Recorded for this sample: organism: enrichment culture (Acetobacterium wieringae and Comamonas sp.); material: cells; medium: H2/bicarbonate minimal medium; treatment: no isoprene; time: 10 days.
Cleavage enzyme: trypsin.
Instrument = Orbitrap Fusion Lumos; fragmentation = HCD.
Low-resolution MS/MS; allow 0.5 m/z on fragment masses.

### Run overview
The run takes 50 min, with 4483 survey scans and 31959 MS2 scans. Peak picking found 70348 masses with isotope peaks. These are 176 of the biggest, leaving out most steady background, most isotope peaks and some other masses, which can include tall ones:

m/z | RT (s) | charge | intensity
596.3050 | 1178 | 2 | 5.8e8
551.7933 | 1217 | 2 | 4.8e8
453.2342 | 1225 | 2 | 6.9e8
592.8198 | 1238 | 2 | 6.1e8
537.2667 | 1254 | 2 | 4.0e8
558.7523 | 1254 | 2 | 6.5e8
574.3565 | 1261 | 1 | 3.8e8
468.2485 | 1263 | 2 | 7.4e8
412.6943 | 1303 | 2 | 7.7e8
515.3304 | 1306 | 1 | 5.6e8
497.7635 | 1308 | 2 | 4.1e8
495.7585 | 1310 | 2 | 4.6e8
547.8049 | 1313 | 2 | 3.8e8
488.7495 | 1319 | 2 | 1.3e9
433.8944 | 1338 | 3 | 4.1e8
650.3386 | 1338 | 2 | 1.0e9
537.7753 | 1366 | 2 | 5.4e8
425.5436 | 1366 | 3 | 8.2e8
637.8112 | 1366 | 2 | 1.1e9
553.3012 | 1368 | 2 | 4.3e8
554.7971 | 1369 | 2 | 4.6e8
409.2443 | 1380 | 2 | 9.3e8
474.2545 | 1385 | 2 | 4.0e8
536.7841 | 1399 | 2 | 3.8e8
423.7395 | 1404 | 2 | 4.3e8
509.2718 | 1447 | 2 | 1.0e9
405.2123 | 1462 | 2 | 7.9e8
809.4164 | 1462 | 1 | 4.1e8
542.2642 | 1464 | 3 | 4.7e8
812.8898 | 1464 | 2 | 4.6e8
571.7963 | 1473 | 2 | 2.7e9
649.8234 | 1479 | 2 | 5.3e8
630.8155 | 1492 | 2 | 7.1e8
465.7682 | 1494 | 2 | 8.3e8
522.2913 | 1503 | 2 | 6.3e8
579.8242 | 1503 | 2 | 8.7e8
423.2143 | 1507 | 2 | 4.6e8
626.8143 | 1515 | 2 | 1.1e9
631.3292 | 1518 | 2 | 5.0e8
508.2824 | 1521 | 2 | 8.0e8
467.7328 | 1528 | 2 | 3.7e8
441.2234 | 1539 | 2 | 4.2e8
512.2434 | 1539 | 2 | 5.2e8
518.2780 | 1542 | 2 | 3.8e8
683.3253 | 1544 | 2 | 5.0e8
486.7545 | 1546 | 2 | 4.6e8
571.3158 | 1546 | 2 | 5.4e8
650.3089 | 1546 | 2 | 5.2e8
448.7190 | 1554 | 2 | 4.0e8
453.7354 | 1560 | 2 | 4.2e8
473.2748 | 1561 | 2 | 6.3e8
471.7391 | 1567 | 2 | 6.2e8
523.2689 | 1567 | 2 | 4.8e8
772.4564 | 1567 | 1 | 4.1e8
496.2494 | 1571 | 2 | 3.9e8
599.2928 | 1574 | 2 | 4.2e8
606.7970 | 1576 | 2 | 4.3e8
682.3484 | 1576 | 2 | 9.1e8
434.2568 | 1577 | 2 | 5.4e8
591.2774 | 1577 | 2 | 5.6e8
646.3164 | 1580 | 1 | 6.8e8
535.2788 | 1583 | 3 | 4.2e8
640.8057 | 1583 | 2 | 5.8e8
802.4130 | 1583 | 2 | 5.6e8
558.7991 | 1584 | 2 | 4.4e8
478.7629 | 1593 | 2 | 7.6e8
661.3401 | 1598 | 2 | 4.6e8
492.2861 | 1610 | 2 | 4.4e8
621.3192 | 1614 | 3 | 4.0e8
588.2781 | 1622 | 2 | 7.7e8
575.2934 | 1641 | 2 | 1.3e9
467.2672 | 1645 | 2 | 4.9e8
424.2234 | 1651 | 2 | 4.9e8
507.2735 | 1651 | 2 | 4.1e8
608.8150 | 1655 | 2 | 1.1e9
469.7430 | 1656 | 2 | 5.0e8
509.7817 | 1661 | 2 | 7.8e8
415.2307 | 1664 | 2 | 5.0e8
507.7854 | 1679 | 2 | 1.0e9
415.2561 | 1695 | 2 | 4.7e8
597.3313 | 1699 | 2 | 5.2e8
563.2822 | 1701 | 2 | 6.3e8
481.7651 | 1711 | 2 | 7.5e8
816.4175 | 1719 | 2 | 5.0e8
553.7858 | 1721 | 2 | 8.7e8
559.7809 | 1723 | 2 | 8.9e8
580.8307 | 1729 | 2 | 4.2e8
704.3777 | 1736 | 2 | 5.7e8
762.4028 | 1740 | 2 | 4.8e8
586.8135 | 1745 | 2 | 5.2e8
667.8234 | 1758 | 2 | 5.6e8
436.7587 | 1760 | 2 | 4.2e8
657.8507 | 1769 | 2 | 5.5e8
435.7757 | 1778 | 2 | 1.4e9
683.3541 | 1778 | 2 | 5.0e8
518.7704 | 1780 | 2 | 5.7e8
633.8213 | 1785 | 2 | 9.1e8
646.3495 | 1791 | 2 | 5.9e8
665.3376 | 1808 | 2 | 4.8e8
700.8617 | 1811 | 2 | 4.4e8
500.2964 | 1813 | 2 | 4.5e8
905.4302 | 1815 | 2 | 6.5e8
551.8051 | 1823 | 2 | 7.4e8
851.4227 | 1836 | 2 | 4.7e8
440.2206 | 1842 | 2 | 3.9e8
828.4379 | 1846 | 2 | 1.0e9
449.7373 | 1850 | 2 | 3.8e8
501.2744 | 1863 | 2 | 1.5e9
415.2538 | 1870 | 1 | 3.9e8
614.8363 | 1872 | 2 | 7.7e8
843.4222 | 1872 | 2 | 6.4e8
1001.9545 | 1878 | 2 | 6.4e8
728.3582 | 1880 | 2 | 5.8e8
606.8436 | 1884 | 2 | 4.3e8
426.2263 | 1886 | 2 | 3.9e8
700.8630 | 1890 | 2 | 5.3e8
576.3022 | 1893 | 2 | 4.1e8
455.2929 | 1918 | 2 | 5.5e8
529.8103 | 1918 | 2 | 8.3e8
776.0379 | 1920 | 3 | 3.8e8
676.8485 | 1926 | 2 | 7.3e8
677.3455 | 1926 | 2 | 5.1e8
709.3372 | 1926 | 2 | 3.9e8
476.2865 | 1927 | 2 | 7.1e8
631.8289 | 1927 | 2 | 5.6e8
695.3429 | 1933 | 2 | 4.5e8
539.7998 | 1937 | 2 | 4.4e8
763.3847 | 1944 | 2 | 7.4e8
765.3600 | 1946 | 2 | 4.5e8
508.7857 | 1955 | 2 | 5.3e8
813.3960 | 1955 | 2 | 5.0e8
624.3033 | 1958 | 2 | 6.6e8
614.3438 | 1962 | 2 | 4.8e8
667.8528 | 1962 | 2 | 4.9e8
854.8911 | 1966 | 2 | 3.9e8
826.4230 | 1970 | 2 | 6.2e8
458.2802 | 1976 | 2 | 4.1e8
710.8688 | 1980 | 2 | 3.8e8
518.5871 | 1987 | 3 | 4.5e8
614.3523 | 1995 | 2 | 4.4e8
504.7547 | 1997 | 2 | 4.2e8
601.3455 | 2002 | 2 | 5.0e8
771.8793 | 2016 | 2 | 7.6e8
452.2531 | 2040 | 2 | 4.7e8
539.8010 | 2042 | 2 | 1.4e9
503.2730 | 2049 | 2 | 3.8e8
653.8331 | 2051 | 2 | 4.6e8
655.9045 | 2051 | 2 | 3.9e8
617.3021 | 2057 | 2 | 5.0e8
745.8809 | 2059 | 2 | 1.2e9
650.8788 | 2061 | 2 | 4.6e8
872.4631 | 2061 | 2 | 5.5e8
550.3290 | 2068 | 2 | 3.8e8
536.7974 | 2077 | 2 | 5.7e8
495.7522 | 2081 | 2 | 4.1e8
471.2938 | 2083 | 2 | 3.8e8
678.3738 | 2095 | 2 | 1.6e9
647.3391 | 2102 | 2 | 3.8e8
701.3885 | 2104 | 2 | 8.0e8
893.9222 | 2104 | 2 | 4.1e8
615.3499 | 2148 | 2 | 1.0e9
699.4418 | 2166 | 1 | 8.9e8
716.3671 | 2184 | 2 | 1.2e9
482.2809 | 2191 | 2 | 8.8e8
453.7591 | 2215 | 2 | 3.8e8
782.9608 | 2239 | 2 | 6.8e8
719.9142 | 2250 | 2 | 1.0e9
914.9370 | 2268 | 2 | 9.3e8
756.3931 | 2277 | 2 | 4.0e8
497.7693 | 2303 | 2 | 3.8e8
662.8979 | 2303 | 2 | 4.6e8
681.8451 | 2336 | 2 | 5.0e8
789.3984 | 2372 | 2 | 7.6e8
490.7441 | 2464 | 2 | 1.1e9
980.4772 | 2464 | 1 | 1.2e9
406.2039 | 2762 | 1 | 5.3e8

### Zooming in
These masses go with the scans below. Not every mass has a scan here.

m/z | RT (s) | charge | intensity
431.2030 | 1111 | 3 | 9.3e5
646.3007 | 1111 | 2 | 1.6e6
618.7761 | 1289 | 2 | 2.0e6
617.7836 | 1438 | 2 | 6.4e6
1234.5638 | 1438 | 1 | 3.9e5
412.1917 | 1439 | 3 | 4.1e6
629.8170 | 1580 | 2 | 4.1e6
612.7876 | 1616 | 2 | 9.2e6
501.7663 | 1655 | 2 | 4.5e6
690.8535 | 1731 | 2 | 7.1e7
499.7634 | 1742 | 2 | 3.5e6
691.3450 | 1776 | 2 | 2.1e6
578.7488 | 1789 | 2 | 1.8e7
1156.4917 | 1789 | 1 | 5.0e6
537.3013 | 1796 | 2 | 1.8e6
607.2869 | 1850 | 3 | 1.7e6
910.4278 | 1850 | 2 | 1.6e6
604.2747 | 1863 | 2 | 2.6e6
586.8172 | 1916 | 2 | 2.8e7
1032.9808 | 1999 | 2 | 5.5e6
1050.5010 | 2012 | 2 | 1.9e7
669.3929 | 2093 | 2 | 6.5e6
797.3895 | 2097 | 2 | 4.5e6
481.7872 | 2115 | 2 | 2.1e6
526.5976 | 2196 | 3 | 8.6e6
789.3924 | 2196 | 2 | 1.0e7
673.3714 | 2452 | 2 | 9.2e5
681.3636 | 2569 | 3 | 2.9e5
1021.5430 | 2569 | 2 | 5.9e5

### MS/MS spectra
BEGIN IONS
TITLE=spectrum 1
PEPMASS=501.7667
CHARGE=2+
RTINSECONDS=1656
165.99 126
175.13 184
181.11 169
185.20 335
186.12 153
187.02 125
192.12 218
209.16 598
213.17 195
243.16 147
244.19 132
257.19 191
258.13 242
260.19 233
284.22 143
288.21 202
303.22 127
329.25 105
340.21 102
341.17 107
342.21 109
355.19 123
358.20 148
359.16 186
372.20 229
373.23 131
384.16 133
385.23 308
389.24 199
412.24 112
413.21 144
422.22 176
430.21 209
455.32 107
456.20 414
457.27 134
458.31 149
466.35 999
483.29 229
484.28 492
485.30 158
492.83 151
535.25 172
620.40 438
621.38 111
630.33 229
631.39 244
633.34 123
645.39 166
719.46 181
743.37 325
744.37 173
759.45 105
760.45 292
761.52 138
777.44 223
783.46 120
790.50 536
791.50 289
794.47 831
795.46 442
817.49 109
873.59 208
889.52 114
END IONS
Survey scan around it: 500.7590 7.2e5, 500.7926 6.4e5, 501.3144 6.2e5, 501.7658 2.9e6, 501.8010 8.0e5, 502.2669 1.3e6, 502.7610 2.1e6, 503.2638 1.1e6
Plausible peptides:
* AHYEELLK, likely, 75%
Interpreted peaks:
181.11,a2
209.16,b2
260.19,y2
372.20,b3
466.35,y7++
483.29,b4-H2O
492.83,prec-H2O++
630.33,b5
631.39,y5
743.37,b6
744.37,b6 13C
777.44,y6-NH3
794.47,y6
795.46,y6 13C

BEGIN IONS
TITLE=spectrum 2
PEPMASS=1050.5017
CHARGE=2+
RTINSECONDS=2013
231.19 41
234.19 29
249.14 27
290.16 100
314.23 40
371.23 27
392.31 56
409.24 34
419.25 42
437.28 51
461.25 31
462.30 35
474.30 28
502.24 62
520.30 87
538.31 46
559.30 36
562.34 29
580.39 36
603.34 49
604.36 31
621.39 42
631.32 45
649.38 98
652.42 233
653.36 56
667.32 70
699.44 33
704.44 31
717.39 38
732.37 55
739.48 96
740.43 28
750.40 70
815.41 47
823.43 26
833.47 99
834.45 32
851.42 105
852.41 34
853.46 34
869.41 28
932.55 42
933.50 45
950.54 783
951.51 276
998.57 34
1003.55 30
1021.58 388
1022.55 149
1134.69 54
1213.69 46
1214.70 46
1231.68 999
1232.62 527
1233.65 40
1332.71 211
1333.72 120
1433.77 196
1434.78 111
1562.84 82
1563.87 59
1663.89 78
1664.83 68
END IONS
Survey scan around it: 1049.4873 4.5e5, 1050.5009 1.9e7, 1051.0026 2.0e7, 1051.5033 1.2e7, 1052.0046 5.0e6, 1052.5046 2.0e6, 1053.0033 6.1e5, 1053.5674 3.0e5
Plausible peptides:
* TGMFTETTPIAPNSPYSASK, confident, 99%
Interpreted peaks:
234.19,y2
290.16,b3
392.31,y4
409.24,a4
419.25,b4-H2O
437.28,b4
520.30,b5-H2O
649.38,b6-H2O
652.42,y6
653.36,y6 13C
667.32,b6
717.39,y14++
739.48,y7
750.40,b7-H2O
851.42,b8-H2O
853.46,y8
869.41,b8
932.55,y9-H2O
933.50,y9-NH3
950.54,y9
951.51,y9 13C
1003.55,y10-H2O
1021.58,y10
1022.55,y10 13C
1134.69,y11
1213.69,y12-H2O
1214.70,y12-NH3
1231.68,y12
1232.62,y12 13C
1332.71,y13
1333.72,y13 13C
1433.77,y14
1434.78,y14 13C
1562.84,y15
1563.87,y15 13C
1663.89,y16
1664.83,y16 13C

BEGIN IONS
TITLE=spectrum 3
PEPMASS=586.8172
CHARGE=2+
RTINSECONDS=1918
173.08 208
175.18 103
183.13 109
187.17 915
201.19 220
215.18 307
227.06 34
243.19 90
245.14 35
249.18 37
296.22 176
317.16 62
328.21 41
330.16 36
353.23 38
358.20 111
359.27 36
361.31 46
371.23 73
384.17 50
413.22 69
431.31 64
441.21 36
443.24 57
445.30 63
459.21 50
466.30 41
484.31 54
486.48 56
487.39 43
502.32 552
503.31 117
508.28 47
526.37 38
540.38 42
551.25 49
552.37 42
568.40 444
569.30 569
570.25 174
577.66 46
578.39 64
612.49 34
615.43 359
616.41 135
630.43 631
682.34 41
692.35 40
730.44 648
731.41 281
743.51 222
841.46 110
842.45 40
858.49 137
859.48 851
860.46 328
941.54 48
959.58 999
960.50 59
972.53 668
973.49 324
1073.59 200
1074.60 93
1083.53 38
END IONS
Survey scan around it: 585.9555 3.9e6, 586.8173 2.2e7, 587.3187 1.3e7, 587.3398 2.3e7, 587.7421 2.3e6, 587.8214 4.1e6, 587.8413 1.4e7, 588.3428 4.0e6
Plausible peptides:
* VTLEDLGQAAR, confident, 99%
Interpreted peaks:
173.08,a2
175.18,y1
183.13,b2-H2O
201.19,b2
296.22,b3-H2O
317.16,y3
443.24,b4
445.30,y4
484.31,y5-H2O
502.32,y5
503.31,y5 13C
540.38,b5-H2O
615.43,y6
616.41,y6 13C
730.44,y7
731.41,y7 13C
841.46,y8-H2O
859.48,y8
860.46,y8 13C
972.53,y9
973.49,y9 13C
1073.59,y10
1074.60,y10 13C

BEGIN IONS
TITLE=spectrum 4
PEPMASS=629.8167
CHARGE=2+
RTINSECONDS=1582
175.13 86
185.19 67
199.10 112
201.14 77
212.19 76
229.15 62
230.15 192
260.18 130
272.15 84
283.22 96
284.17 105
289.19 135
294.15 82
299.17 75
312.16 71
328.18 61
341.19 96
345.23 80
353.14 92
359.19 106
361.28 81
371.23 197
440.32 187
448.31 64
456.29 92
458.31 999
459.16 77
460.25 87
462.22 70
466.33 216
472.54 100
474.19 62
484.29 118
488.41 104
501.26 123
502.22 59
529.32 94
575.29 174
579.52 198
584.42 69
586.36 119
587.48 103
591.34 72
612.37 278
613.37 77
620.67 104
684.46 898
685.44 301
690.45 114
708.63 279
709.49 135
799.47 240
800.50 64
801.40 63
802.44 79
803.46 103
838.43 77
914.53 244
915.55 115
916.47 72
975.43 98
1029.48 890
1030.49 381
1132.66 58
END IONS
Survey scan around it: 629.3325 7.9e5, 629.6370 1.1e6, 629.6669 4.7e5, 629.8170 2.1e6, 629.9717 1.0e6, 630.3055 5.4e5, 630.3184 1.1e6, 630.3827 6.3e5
Plausible peptides:
* TKDDDPVELAR, confident, 99%
Interpreted peaks:
175.13,y1
212.19,b2-H2O
229.15,y2-NH3
230.15,b2
294.15,y5++
328.18,b3-NH3
341.19,y3-H2O
345.23,b3
359.19,y3
460.25,b4
488.41,y4
575.29,b5
579.52,y10++
684.46,y6
685.44,y6 13C
799.47,y7
800.50,y7 13C
914.53,y8
915.55,y8 13C
1029.48,y9
1030.49,y9 13C

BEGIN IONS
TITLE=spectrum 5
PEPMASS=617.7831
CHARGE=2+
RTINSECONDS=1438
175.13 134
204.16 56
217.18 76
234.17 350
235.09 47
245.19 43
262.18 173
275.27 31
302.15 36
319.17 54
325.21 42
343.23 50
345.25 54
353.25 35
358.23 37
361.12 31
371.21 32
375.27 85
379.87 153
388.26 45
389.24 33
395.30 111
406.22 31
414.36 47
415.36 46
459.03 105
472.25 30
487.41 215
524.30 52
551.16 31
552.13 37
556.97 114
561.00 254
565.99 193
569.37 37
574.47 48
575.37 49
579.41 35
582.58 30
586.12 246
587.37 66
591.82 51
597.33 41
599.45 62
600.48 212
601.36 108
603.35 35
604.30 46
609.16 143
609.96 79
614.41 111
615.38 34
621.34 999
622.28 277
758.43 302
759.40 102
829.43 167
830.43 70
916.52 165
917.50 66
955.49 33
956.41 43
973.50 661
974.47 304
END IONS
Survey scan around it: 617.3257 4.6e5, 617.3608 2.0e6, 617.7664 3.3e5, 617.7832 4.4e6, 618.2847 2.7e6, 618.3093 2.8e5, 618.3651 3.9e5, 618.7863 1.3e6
Plausible peptides:
* NFGSAHPEGYR, confident, 99%
Interpreted peaks:
175.13,y1
234.17,a2
245.19,b2-NH3
262.18,b2
302.15,b3-NH3
319.17,b3
379.87,y6++
388.26,b4-H2O
395.30,y3
406.22,b4
459.03,y8++
487.41,y9++
524.30,y4
561.00,y10++
597.33,b6-NH3
603.35,y5-H2O
604.30,y5-NH3
609.16,prec-H2O++
614.41,b6
615.38,b6 13C
621.34,y5
622.28,y5 13C
758.43,y6
759.40,y6 13C
829.43,y7
830.43,y7 13C
916.52,y8
917.50,y8 13C
955.49,y9-H2O
956.41,y9-NH3
973.50,y9
974.47,y9 13C

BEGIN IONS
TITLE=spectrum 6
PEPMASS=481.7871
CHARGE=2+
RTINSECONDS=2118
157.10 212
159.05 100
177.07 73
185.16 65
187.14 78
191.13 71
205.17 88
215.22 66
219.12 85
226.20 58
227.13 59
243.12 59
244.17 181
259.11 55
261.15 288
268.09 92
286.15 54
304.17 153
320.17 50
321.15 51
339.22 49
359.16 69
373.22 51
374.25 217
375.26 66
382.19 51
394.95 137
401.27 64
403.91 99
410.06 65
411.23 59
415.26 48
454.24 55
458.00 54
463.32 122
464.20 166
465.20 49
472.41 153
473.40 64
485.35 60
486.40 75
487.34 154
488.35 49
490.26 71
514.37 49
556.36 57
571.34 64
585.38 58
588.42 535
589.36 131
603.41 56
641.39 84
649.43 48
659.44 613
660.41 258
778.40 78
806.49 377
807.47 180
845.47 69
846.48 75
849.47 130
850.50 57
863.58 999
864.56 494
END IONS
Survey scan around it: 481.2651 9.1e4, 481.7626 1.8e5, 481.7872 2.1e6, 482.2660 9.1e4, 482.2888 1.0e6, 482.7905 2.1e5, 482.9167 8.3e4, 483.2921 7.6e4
Plausible peptides:
* VGFATLLNK, confident, 99%
Interpreted peaks:
157.10,b2
243.12,y2-H2O
244.17,y2-NH3 or y4++
261.15,y2
286.15,b3-H2O
304.17,b3
374.25,y3
375.26,b4
394.95,y7-H2O++
403.91,y7++
487.34,y4
488.35,y4 13C
588.42,y5
589.36,b6
641.39,y6-H2O
659.44,y6
660.41,y6 13C
806.49,y7
807.47,y7 13C
845.47,y8-H2O
846.48,y8-NH3
863.58,y8
864.56,y8 13C

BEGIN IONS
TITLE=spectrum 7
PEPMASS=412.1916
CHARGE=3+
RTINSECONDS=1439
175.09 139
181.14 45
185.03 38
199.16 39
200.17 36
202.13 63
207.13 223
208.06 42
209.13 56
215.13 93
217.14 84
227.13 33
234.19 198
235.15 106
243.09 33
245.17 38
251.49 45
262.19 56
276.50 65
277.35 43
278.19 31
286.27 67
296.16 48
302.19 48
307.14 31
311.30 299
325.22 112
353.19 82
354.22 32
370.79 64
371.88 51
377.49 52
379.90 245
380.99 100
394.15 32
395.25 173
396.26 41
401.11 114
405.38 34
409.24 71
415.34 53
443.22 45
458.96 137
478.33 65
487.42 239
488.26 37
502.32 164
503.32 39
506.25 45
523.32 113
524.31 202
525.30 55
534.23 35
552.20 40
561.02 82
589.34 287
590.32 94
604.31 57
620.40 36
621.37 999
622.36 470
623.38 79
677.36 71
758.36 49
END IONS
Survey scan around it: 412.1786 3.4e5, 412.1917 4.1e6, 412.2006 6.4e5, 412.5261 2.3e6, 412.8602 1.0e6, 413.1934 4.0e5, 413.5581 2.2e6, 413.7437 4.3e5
The same neutral mass as scan 5, in a different charge state and at about the same time. Recurring here: that scan's y3, y4, y5, y6, y6++, y8++, y9++ and y10++.
Plausible peptides:
* NFGSAHPEGYR, confident, 99%
Interpreted peaks:
175.09,y1
234.19,a2
262.19,b2
311.30,y5++
379.90,y6++
395.25,y3
396.26,y3 13C
415.34,y7++
458.96,y8++
487.42,y9++
524.31,y4
525.30,y4 13C
561.02,y10++
621.37,y5
622.36,y5 13C
758.36,y6

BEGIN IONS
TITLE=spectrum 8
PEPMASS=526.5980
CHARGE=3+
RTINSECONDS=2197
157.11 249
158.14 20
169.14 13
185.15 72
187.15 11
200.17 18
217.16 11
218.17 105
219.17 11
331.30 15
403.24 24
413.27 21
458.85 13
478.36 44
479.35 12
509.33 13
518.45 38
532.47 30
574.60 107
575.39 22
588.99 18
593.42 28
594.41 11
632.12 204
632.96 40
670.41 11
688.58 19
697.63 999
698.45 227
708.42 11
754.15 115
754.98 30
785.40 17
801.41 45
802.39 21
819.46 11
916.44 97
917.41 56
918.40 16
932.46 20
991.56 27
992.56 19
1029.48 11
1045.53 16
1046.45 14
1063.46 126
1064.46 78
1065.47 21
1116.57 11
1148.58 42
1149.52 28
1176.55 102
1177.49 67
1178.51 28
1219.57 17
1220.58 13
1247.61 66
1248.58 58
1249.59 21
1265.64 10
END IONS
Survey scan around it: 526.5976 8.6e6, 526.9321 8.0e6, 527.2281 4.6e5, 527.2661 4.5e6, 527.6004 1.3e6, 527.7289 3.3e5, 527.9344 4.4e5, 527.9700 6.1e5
Plausible peptides:
* ALMDRPWDDFIAK, confident, 99%
Interpreted peaks:
157.11,a2
185.15,b2
218.17,y2
403.24,a4
413.27,b4-H2O
478.36,y4
479.35,y4 13C
574.60,y9++
593.42,y5
594.41,y5 13C
632.12,y10++
697.63,y11++
708.42,y6
754.15,y12++
991.56,y8
992.56,y8 13C
1247.61,b10
1248.58,b10 13C

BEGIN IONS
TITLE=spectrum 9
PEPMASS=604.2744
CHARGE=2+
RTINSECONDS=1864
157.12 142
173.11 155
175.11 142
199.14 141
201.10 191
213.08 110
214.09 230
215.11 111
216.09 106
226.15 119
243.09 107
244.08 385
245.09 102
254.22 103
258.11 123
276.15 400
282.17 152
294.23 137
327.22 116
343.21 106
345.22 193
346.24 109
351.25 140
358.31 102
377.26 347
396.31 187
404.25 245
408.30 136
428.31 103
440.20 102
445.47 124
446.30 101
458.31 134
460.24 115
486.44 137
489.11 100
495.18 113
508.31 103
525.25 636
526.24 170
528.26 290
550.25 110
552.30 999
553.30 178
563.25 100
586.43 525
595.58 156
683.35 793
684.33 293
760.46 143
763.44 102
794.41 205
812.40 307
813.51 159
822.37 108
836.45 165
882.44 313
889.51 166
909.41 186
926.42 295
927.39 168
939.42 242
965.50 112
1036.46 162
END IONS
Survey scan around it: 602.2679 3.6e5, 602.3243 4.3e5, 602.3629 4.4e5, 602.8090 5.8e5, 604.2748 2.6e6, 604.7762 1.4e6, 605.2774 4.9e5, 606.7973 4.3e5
Plausible peptides:
* (-17.03)-QAVNEMGSNFK, confident, 99%
Interpreted peaks:
254.22,a3
276.15,y2-H2O
282.17,b3
294.23,y2
396.31,b4
408.30,y3
495.18,y4
525.25,b5
526.24,b5 13C
552.30,y5
553.30,y5 13C
595.58,prec-H2O++
683.35,y6
684.33,y6 13C
794.41,y7-H2O
812.40,y7
813.51,y7 13C
909.41,y8-NH3
926.42,y8
927.39,y8 13C

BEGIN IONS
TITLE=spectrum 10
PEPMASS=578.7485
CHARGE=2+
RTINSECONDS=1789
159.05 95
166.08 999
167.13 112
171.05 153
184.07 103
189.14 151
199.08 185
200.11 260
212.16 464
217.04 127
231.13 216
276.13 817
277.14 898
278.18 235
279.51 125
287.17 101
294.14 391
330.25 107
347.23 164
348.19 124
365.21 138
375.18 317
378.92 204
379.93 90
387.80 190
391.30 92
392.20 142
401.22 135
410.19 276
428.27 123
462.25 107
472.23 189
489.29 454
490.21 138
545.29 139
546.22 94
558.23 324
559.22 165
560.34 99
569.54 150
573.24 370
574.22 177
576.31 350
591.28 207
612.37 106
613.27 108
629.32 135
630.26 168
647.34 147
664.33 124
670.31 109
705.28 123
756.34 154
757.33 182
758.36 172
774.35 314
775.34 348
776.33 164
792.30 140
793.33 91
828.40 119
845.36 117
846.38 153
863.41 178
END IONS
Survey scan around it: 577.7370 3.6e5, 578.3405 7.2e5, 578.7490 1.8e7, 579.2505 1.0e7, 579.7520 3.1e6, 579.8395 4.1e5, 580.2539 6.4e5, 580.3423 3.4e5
Plausible peptides:
* ESPNYNSAQF, confident, 98%
Interpreted peaks:
166.08,y1
189.14,a2
199.08,b2-H2O
217.04,b2
276.13,y2-H2O
294.14,y2
347.23,y3-H2O
365.21,y3
410.19,b4-H2O
428.27,b4
573.24,b5-H2O
591.28,b5
705.28,b6
774.35,b7-H2O
792.30,b7
793.33,b7 13C
845.36,b8-H2O
846.38,b8-NH3
863.41,b8

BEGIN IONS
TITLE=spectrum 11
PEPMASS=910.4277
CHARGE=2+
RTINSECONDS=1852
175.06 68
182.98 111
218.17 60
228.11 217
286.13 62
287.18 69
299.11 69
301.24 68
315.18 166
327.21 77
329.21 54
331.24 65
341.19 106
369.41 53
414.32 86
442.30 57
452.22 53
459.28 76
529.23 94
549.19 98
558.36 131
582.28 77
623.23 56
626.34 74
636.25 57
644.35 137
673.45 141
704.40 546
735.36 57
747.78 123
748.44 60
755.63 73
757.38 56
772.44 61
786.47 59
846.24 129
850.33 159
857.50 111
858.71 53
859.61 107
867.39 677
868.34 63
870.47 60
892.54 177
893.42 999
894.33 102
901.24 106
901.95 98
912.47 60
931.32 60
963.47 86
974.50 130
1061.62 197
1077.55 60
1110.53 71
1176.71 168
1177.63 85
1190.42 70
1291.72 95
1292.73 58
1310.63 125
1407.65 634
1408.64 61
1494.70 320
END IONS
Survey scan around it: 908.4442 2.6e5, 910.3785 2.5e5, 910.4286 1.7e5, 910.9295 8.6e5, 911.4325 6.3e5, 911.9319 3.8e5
Plausible peptides:
* KGDLDN(+0.98)GYVFSGANAYK, probable, 90%
Interpreted peaks:
301.24,b3
414.32,b4
529.23,b5
549.19,y5-NH3
623.23,y6
626.34,b6-H2O
644.35,b6
673.45,a7
846.24,b8-H2O or y16++
857.50,y8
901.24,prec-H2O++
963.47,b9
1110.53,b10
1176.71,y11
1177.63,y11 13C
1291.72,y12
1292.73,y12 13C

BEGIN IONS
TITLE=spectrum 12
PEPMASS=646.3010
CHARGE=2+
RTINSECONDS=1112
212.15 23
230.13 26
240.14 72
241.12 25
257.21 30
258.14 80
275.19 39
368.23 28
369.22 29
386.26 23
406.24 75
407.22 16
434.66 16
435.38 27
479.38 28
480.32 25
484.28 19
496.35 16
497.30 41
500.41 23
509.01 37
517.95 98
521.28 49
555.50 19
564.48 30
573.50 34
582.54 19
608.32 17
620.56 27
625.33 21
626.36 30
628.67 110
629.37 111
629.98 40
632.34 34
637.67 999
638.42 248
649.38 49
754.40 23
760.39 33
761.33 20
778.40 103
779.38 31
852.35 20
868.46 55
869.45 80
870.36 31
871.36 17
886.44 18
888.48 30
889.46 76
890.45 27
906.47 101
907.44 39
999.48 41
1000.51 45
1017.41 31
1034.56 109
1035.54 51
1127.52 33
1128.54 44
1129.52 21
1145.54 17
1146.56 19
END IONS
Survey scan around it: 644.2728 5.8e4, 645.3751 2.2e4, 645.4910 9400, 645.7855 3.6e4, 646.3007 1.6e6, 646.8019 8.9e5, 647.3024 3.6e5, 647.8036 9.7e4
Plausible peptides:
* QEKQEQDMQK, confident, 99%
Interpreted peaks:
230.13,a2
240.14,b2-H2O
257.21,y2-H2O
258.14,b2
275.19,y2
368.23,b3-H2O
369.22,b3-NH3
386.26,b3
406.24,y3
407.22,y3 13C
497.30,b4-NH3
517.95,y8++
521.28,y4
625.33,b5-H2O
626.36,b5-NH3
632.34,y5-NH3
637.67,prec-H2O++
649.38,y5
754.40,b6-NH3
760.39,y6-H2O
778.40,y6
779.38,y6 13C
868.46,b7-H2O
869.45,b7-NH3
870.36,b7-NH3 13C
886.44,b7
888.48,y7-H2O
889.46,y7-NH3
890.45,y7-NH3 13C
906.47,y7
907.44,y7 13C
999.48,b8-H2O
1000.51,b8-NH3
1034.56,y8
1035.54,y8 13C
1127.52,b9-H2O
1128.54,b9-NH3
1129.52,b9-NH3 13C
1146.56,y9-NH3

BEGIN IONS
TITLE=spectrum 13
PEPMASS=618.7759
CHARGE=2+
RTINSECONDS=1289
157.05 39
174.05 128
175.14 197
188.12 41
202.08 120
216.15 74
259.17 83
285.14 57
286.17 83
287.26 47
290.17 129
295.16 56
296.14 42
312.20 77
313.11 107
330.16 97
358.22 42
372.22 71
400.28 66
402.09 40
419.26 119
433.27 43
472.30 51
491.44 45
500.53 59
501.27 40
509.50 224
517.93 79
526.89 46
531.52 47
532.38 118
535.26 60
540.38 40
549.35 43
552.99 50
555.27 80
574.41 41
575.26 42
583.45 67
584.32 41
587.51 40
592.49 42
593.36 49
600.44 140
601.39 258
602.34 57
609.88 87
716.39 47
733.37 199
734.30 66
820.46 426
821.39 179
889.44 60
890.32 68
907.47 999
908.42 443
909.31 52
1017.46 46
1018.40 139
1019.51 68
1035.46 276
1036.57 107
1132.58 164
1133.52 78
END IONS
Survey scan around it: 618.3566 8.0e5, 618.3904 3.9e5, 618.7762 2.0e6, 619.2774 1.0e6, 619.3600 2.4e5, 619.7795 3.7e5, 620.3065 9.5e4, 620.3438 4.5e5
Plausible peptides:
* NSQSSNSLEDR, confident, 99%
Interpreted peaks:
157.05,y1-H2O
174.05,a2
175.14,y1
202.08,b2
290.17,y2
312.20,b3-H2O
313.11,b3-NH3
330.16,b3
400.28,b4-NH3
419.26,y3
509.50,y9-H2O++
532.38,y4
601.39,y5-H2O or b6-NH3
609.88,prec-H2O++
716.39,y6-NH3
733.37,y6
734.30,y6 13C
820.46,y7
821.39,y7 13C
889.44,y8-H2O
890.32,y8-NH3
907.47,y8
908.42,y8 13C
1017.46,y9-H2O
1018.40,y9-NH3
1019.51,y9-NH3 13C
1035.46,y9
1036.57,y9 13C

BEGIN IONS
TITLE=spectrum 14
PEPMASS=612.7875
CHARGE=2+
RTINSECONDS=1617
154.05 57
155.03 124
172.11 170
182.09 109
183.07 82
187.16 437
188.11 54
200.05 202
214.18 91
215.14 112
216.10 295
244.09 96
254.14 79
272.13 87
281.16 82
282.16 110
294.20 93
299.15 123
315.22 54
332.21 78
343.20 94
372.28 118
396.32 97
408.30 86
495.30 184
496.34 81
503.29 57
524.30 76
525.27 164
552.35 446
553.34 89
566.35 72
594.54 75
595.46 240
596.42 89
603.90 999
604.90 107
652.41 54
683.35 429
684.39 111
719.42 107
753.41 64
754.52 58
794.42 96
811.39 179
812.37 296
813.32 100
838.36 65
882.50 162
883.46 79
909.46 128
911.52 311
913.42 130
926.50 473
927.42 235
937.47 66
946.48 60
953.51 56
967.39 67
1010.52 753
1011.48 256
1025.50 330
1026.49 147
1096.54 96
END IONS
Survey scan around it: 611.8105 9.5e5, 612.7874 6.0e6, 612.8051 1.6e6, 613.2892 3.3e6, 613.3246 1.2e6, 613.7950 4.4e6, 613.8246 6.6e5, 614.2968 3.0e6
Relative to scan 9, this peptide measures about 17.03 Da heavier. Recurring here: scan 9's y2, y3, y4, y5, y6, y7 and y8. Shifted by that mass: that scan's b3 to 299.15.
Plausible peptides:
* QAVNEMGSNFK, confident, 99%
Interpreted peaks:
172.11,a2
182.09,b2-H2O
200.05,b2
281.16,b3-H2O
282.16,b3-NH3
294.20,y2
299.15,b3
396.32,b4-NH3
408.30,y3
495.30,y4
496.34,y4 13C
524.30,b5-H2O
525.27,b5-NH3
552.35,y5
553.34,y5 13C
603.90,prec-H2O++
683.35,y6
684.39,y6 13C
794.42,y7-H2O
812.37,y7
813.32,y7 13C
913.42,b9-H2O
926.50,y8
927.42,y8 13C
1025.50,y9
1026.49,y9 13C
1096.54,y10

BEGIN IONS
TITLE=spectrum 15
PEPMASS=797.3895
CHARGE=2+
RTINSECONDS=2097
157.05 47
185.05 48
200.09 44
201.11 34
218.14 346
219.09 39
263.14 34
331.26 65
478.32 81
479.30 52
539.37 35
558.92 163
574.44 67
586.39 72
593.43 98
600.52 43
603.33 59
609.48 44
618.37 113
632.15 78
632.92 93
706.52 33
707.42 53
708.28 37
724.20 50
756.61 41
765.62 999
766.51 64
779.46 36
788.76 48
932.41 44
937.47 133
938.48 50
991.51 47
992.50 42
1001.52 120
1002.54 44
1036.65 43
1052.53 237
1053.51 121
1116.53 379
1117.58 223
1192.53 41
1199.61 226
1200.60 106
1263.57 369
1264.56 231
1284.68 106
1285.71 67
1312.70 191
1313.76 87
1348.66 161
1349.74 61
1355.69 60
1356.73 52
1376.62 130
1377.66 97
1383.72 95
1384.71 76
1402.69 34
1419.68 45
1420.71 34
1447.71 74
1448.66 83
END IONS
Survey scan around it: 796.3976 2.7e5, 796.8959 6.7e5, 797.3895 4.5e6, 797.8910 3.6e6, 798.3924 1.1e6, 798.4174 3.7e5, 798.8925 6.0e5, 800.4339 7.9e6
Compared with scan 8, the neutral mass is about 15.99 Da heavier. Recurring here: that scan's b2, y2, y4, y5, y8 and y9++. Shifted by that mass: scan 8's b10 to 1263.57.
Plausible peptides:
* ALM(+15.99)DRPWDDFIAK, confident, 99%
Interpreted peaks:
185.05,b2
200.09,y2-H2O
218.14,y2
331.26,y3
478.32,y4
558.92,b9++
574.44,y9++
586.39,b5-NH3
593.43,y5
603.33,b5
991.51,y8
1001.52,b8
1002.54,b8 13C
1116.53,b9
1117.58,b9 13C
1263.57,b10
1264.56,b10 13C
1348.66,a11
1376.62,b11
1377.66,b11 13C
1419.68,a12
1447.71,b12
1448.66,b12 13C

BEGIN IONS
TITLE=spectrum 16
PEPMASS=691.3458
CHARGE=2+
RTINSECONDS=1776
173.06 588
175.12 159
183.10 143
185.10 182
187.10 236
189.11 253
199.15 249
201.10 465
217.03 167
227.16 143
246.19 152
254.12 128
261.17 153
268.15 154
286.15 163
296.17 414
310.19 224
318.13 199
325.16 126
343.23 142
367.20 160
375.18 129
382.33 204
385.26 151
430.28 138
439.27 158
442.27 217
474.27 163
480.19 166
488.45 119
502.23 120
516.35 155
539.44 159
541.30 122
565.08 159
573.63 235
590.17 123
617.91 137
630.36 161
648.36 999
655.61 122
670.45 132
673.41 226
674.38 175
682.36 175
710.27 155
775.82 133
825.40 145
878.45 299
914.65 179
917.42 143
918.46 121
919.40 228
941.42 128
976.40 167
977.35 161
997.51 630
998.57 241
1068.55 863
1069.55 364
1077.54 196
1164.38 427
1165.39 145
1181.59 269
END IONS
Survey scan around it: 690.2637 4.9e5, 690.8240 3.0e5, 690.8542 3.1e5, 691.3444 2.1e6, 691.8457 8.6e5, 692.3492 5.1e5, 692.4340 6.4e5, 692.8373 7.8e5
Plausible peptides:
* VTIAGN(+0.98)DATVEKY, confident, 98%
Interpreted peaks:
173.06,a2
183.10,b2-H2O
201.10,b2
286.15,a3
296.17,b3-H2O
310.19,y2
367.20,b4-H2O
385.26,b4
439.27,y3
442.27,b5
682.36,prec-H2O++
710.27,y6
825.40,y7
997.51,y9
998.57,y9 13C
1068.55,y10
1069.55,y10 13C
1181.59,y11

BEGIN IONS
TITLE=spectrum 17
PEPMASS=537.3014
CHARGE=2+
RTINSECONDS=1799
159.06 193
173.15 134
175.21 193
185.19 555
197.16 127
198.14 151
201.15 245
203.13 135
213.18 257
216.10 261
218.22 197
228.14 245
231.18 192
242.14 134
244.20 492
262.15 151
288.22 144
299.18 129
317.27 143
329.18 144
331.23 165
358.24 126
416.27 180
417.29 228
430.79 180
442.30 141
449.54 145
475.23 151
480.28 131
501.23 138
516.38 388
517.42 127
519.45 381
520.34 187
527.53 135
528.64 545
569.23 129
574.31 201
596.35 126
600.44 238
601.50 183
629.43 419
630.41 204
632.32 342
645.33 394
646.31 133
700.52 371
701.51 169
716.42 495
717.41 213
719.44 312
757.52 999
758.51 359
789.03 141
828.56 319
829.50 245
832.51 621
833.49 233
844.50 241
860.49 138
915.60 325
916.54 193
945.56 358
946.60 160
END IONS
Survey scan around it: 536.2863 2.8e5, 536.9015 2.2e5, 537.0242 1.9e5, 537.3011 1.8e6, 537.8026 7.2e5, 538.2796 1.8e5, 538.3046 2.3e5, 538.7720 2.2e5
Plausible peptides:
* ASSAGALVLER, confident, 99%
Interpreted peaks:
159.06,b2
175.21,y1
218.22,a3
228.14,b3-H2O
299.18,b4-H2O
317.27,b4
417.29,y3
516.38,y4
517.42,y4 13C
528.64,prec-H2O++
629.43,y5
630.41,y5 13C
700.52,y6
701.51,y6 13C
757.52,y7
758.51,y7 13C
828.56,y8
915.60,y9
916.54,y9 13C

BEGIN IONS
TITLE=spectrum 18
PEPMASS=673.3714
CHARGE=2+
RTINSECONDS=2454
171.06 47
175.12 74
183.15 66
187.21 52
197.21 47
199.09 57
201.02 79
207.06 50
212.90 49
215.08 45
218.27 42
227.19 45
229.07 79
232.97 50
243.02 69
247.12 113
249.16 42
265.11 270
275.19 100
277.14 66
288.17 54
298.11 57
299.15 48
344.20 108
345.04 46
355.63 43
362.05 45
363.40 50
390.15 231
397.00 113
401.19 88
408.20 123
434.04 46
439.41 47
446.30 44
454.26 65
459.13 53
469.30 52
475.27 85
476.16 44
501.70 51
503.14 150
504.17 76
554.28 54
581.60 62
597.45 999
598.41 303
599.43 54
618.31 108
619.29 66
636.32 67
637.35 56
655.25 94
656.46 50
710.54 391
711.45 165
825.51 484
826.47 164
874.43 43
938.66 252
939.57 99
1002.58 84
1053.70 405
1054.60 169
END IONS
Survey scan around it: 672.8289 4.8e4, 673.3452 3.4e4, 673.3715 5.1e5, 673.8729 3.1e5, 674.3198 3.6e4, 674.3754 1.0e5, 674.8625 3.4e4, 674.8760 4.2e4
Plausible peptides:
* EYDLDIPVLIR, confident, 99%
Interpreted peaks:
175.12,y1
265.11,a2
275.19,b2-H2O
288.17,y2
390.15,b3-H2O
401.19,y3
408.20,b3
503.14,b4-H2O
597.45,y5
598.41,y5 13C
618.31,b5-H2O
636.32,b5
710.54,y6
711.45,y6 13C
825.51,y7
826.47,y7 13C
938.66,y8
939.57,y8 13C
1053.70,y9
1054.60,y9 13C

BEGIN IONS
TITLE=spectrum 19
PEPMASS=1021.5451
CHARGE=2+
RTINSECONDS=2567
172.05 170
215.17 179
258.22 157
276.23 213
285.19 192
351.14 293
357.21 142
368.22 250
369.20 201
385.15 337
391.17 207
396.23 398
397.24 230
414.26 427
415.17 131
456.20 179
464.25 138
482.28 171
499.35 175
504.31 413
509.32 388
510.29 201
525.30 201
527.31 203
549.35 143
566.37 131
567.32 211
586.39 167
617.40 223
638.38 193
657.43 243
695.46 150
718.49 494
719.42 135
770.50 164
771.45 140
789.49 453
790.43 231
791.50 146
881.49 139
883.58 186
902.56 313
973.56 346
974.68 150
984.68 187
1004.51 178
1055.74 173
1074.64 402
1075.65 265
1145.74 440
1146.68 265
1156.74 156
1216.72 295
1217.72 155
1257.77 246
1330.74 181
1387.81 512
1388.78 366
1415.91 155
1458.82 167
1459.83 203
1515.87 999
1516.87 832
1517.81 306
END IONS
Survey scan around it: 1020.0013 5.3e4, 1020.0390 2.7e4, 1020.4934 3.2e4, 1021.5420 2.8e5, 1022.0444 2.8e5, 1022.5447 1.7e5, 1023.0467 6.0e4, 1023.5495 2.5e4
Plausible peptides:
* EIGNIGAGNAATALATILDEK, confident, 99%
Interpreted peaks:
215.17,a2
258.22,y2-H2O
276.23,y2
391.17,y3
396.23,b4-H2O
414.26,b4
415.17,b4 13C
499.35,a5
504.31,y4
509.32,b5-H2O
527.31,b5
566.37,b6-H2O
567.32,b6-NH3
617.40,y5
638.38,b7-NH3
695.46,b8-NH3
718.49,y6
719.42,y6 13C
789.49,y7
790.43,y7 13C
902.56,y8
973.56,y9
974.68,y9 13C
1074.64,y10
1075.65,y10 13C
1145.74,y11
1146.68,y11 13C
1216.72,y12
1217.72,y12 13C
1330.74,y13
1387.81,y14
1388.78,y14 13C
1458.82,y15
1515.87,y16
1516.87,y16 13C

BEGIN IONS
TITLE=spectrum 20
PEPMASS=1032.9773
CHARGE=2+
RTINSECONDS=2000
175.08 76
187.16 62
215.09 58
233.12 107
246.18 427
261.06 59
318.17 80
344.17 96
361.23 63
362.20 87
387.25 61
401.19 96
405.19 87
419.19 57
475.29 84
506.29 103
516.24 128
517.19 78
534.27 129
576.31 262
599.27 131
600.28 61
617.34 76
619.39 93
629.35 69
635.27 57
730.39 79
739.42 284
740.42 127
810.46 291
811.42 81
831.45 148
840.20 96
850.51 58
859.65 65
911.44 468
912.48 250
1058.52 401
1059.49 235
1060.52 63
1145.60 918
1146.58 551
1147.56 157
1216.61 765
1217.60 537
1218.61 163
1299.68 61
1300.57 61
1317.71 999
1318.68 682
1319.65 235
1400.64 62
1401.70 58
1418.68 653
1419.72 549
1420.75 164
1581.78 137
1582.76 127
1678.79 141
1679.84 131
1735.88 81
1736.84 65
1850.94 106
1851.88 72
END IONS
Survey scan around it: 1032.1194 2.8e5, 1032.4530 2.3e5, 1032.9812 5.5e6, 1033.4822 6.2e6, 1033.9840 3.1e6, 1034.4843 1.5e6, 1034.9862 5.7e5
Plausible peptides:
* ITDGPYTTASFTAYTNDAR, confident, 99%
Interpreted peaks:
175.08,y1
187.16,a2
215.09,b2
246.18,y2
344.17,y3-NH3
361.23,y3
387.25,b4
475.29,y4
576.31,y5
619.39,a6
629.35,b6-H2O
730.39,b7-H2O
739.42,y6
740.42,y6 13C
810.46,y7
811.42,y7 13C
831.45,b8-H2O
840.20,y15++
859.65,y16-H2O++
911.44,y8
912.48,y8 13C
1058.52,y9
1059.49,y9 13C
1145.60,y10
1146.58,y10 13C
1216.61,y11
1217.60,y11 13C
1299.68,y12-H2O
1317.71,y12
1318.68,y12 13C
1400.64,y13-H2O
1418.68,y13
1419.72,y13 13C
1581.78,y14
1582.76,y14 13C
1678.79,y15
1679.84,y15 13C
1735.88,y16
1736.84,y16 13C
1850.94,y17
1851.88,y17 13C

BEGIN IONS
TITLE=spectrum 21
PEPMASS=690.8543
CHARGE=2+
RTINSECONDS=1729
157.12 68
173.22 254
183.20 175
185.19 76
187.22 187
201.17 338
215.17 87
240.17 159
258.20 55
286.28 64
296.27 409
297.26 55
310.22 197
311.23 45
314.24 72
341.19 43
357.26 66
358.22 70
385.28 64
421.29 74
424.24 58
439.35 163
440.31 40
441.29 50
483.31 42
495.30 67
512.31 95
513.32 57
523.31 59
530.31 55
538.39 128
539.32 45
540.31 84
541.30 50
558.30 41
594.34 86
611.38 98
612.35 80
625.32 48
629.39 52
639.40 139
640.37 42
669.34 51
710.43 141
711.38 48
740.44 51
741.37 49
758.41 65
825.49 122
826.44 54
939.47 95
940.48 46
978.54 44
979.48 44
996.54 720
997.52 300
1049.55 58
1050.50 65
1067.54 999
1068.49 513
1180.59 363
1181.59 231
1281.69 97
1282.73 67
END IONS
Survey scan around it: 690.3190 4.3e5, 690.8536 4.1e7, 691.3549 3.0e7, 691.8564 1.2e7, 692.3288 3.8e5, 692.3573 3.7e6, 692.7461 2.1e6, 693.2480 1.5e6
Against scan 16, the neutral mass is about 0.98 Da lighter. Recurring here: that scan's b2, b4, y2, y3, y6 and y7.
Plausible peptides:
* VTIAGNDATVEKY, confident, 99%
Interpreted peaks:
173.22,a2
183.20,b2-H2O
201.17,b2
286.28,a3
296.27,b3-H2O
310.22,y2
314.24,b3
357.26,a4
385.28,b4
421.29,y3-H2O
424.24,b5-H2O
439.35,y3
440.31,y3 13C
538.39,y4 or b6-H2O
639.40,y5
640.37,y5 13C
710.43,y6
711.38,y6 13C
825.49,y7
939.47,y8
940.48,y8 13C
978.54,y9-H2O
996.54,y9
997.52,y9 13C
1049.55,y10-H2O
1050.50,y10-NH3
1067.54,y10
1068.49,y10 13C
1180.59,y11
1181.59,y11 13C
1281.69,y12
1282.73,y12 13C

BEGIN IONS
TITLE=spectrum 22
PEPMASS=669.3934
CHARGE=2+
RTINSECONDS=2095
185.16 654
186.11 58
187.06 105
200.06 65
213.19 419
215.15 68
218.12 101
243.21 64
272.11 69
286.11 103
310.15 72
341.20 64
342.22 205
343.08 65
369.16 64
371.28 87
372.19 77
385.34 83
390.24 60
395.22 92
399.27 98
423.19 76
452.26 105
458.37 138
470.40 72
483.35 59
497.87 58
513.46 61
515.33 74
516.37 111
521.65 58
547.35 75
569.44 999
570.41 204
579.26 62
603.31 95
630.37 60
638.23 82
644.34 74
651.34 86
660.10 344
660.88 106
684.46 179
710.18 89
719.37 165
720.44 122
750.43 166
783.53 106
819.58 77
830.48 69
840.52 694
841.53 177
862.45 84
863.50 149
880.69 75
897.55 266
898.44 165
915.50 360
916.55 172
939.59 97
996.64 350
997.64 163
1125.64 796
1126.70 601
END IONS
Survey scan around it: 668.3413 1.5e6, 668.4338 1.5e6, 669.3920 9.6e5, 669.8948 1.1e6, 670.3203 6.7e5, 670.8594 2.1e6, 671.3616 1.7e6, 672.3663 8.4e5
Plausible peptides:
* VIEGVGVDPAIIR, confident, 99%
Interpreted peaks:
185.16,a2
213.19,b2
342.22,b3
371.28,a4
399.27,b4
569.44,y5
570.41,y5 13C
660.10,prec-H2O++
684.46,y6
783.53,y7
840.52,y8
841.53,y8 13C
939.59,y9
996.64,y10
997.64,y10 13C
1125.64,y11
1126.70,y11 13C

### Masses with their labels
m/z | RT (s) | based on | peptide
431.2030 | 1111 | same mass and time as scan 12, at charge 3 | QEKQEQDMQK
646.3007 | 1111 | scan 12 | QEKQEQDMQK
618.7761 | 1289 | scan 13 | NSQSSNSLEDR
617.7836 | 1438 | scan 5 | NFGSAHPEGYR
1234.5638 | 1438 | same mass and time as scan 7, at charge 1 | NFGSAHPEGYR
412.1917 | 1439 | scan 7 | NFGSAHPEGYR
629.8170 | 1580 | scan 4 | TKDDDPVELAR
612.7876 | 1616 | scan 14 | QAVNEMGSNFK
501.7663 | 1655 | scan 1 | AHYEELLK (uncertain)
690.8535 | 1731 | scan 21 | VTIAGNDATVEKY
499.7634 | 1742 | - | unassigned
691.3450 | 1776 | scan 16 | VTIAGN(+0.98)DATVEKY
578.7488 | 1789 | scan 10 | ESPNYNSAQF
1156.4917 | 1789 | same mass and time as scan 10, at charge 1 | ESPNYNSAQF
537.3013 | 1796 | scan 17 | ASSAGALVLER
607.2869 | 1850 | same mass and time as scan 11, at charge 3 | KGDLDN(+0.98)GYVFSGANAYK
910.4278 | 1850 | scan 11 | KGDLDN(+0.98)GYVFSGANAYK
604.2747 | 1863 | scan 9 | (-17.03)-QAVNEMGSNFK
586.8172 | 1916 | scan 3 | VTLEDLGQAAR
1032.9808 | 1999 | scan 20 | ITDGPYTTASFTAYTNDAR
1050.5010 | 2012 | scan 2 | TGMFTETTPIAPNSPYSASK
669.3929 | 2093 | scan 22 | VIEGVGVDPAIIR
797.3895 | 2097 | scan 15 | ALM(+15.99)DRPWDDFIAK
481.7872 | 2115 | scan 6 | VGFATLLNK
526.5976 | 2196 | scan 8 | ALMDRPWDDFIAK
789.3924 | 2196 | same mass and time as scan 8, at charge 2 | ALMDRPWDDFIAK
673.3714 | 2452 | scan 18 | EYDLDIPVLIR
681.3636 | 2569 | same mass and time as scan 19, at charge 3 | EIGNIGAGNAATALATILDEK
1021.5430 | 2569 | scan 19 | EIGNIGAGNAATALATILDEK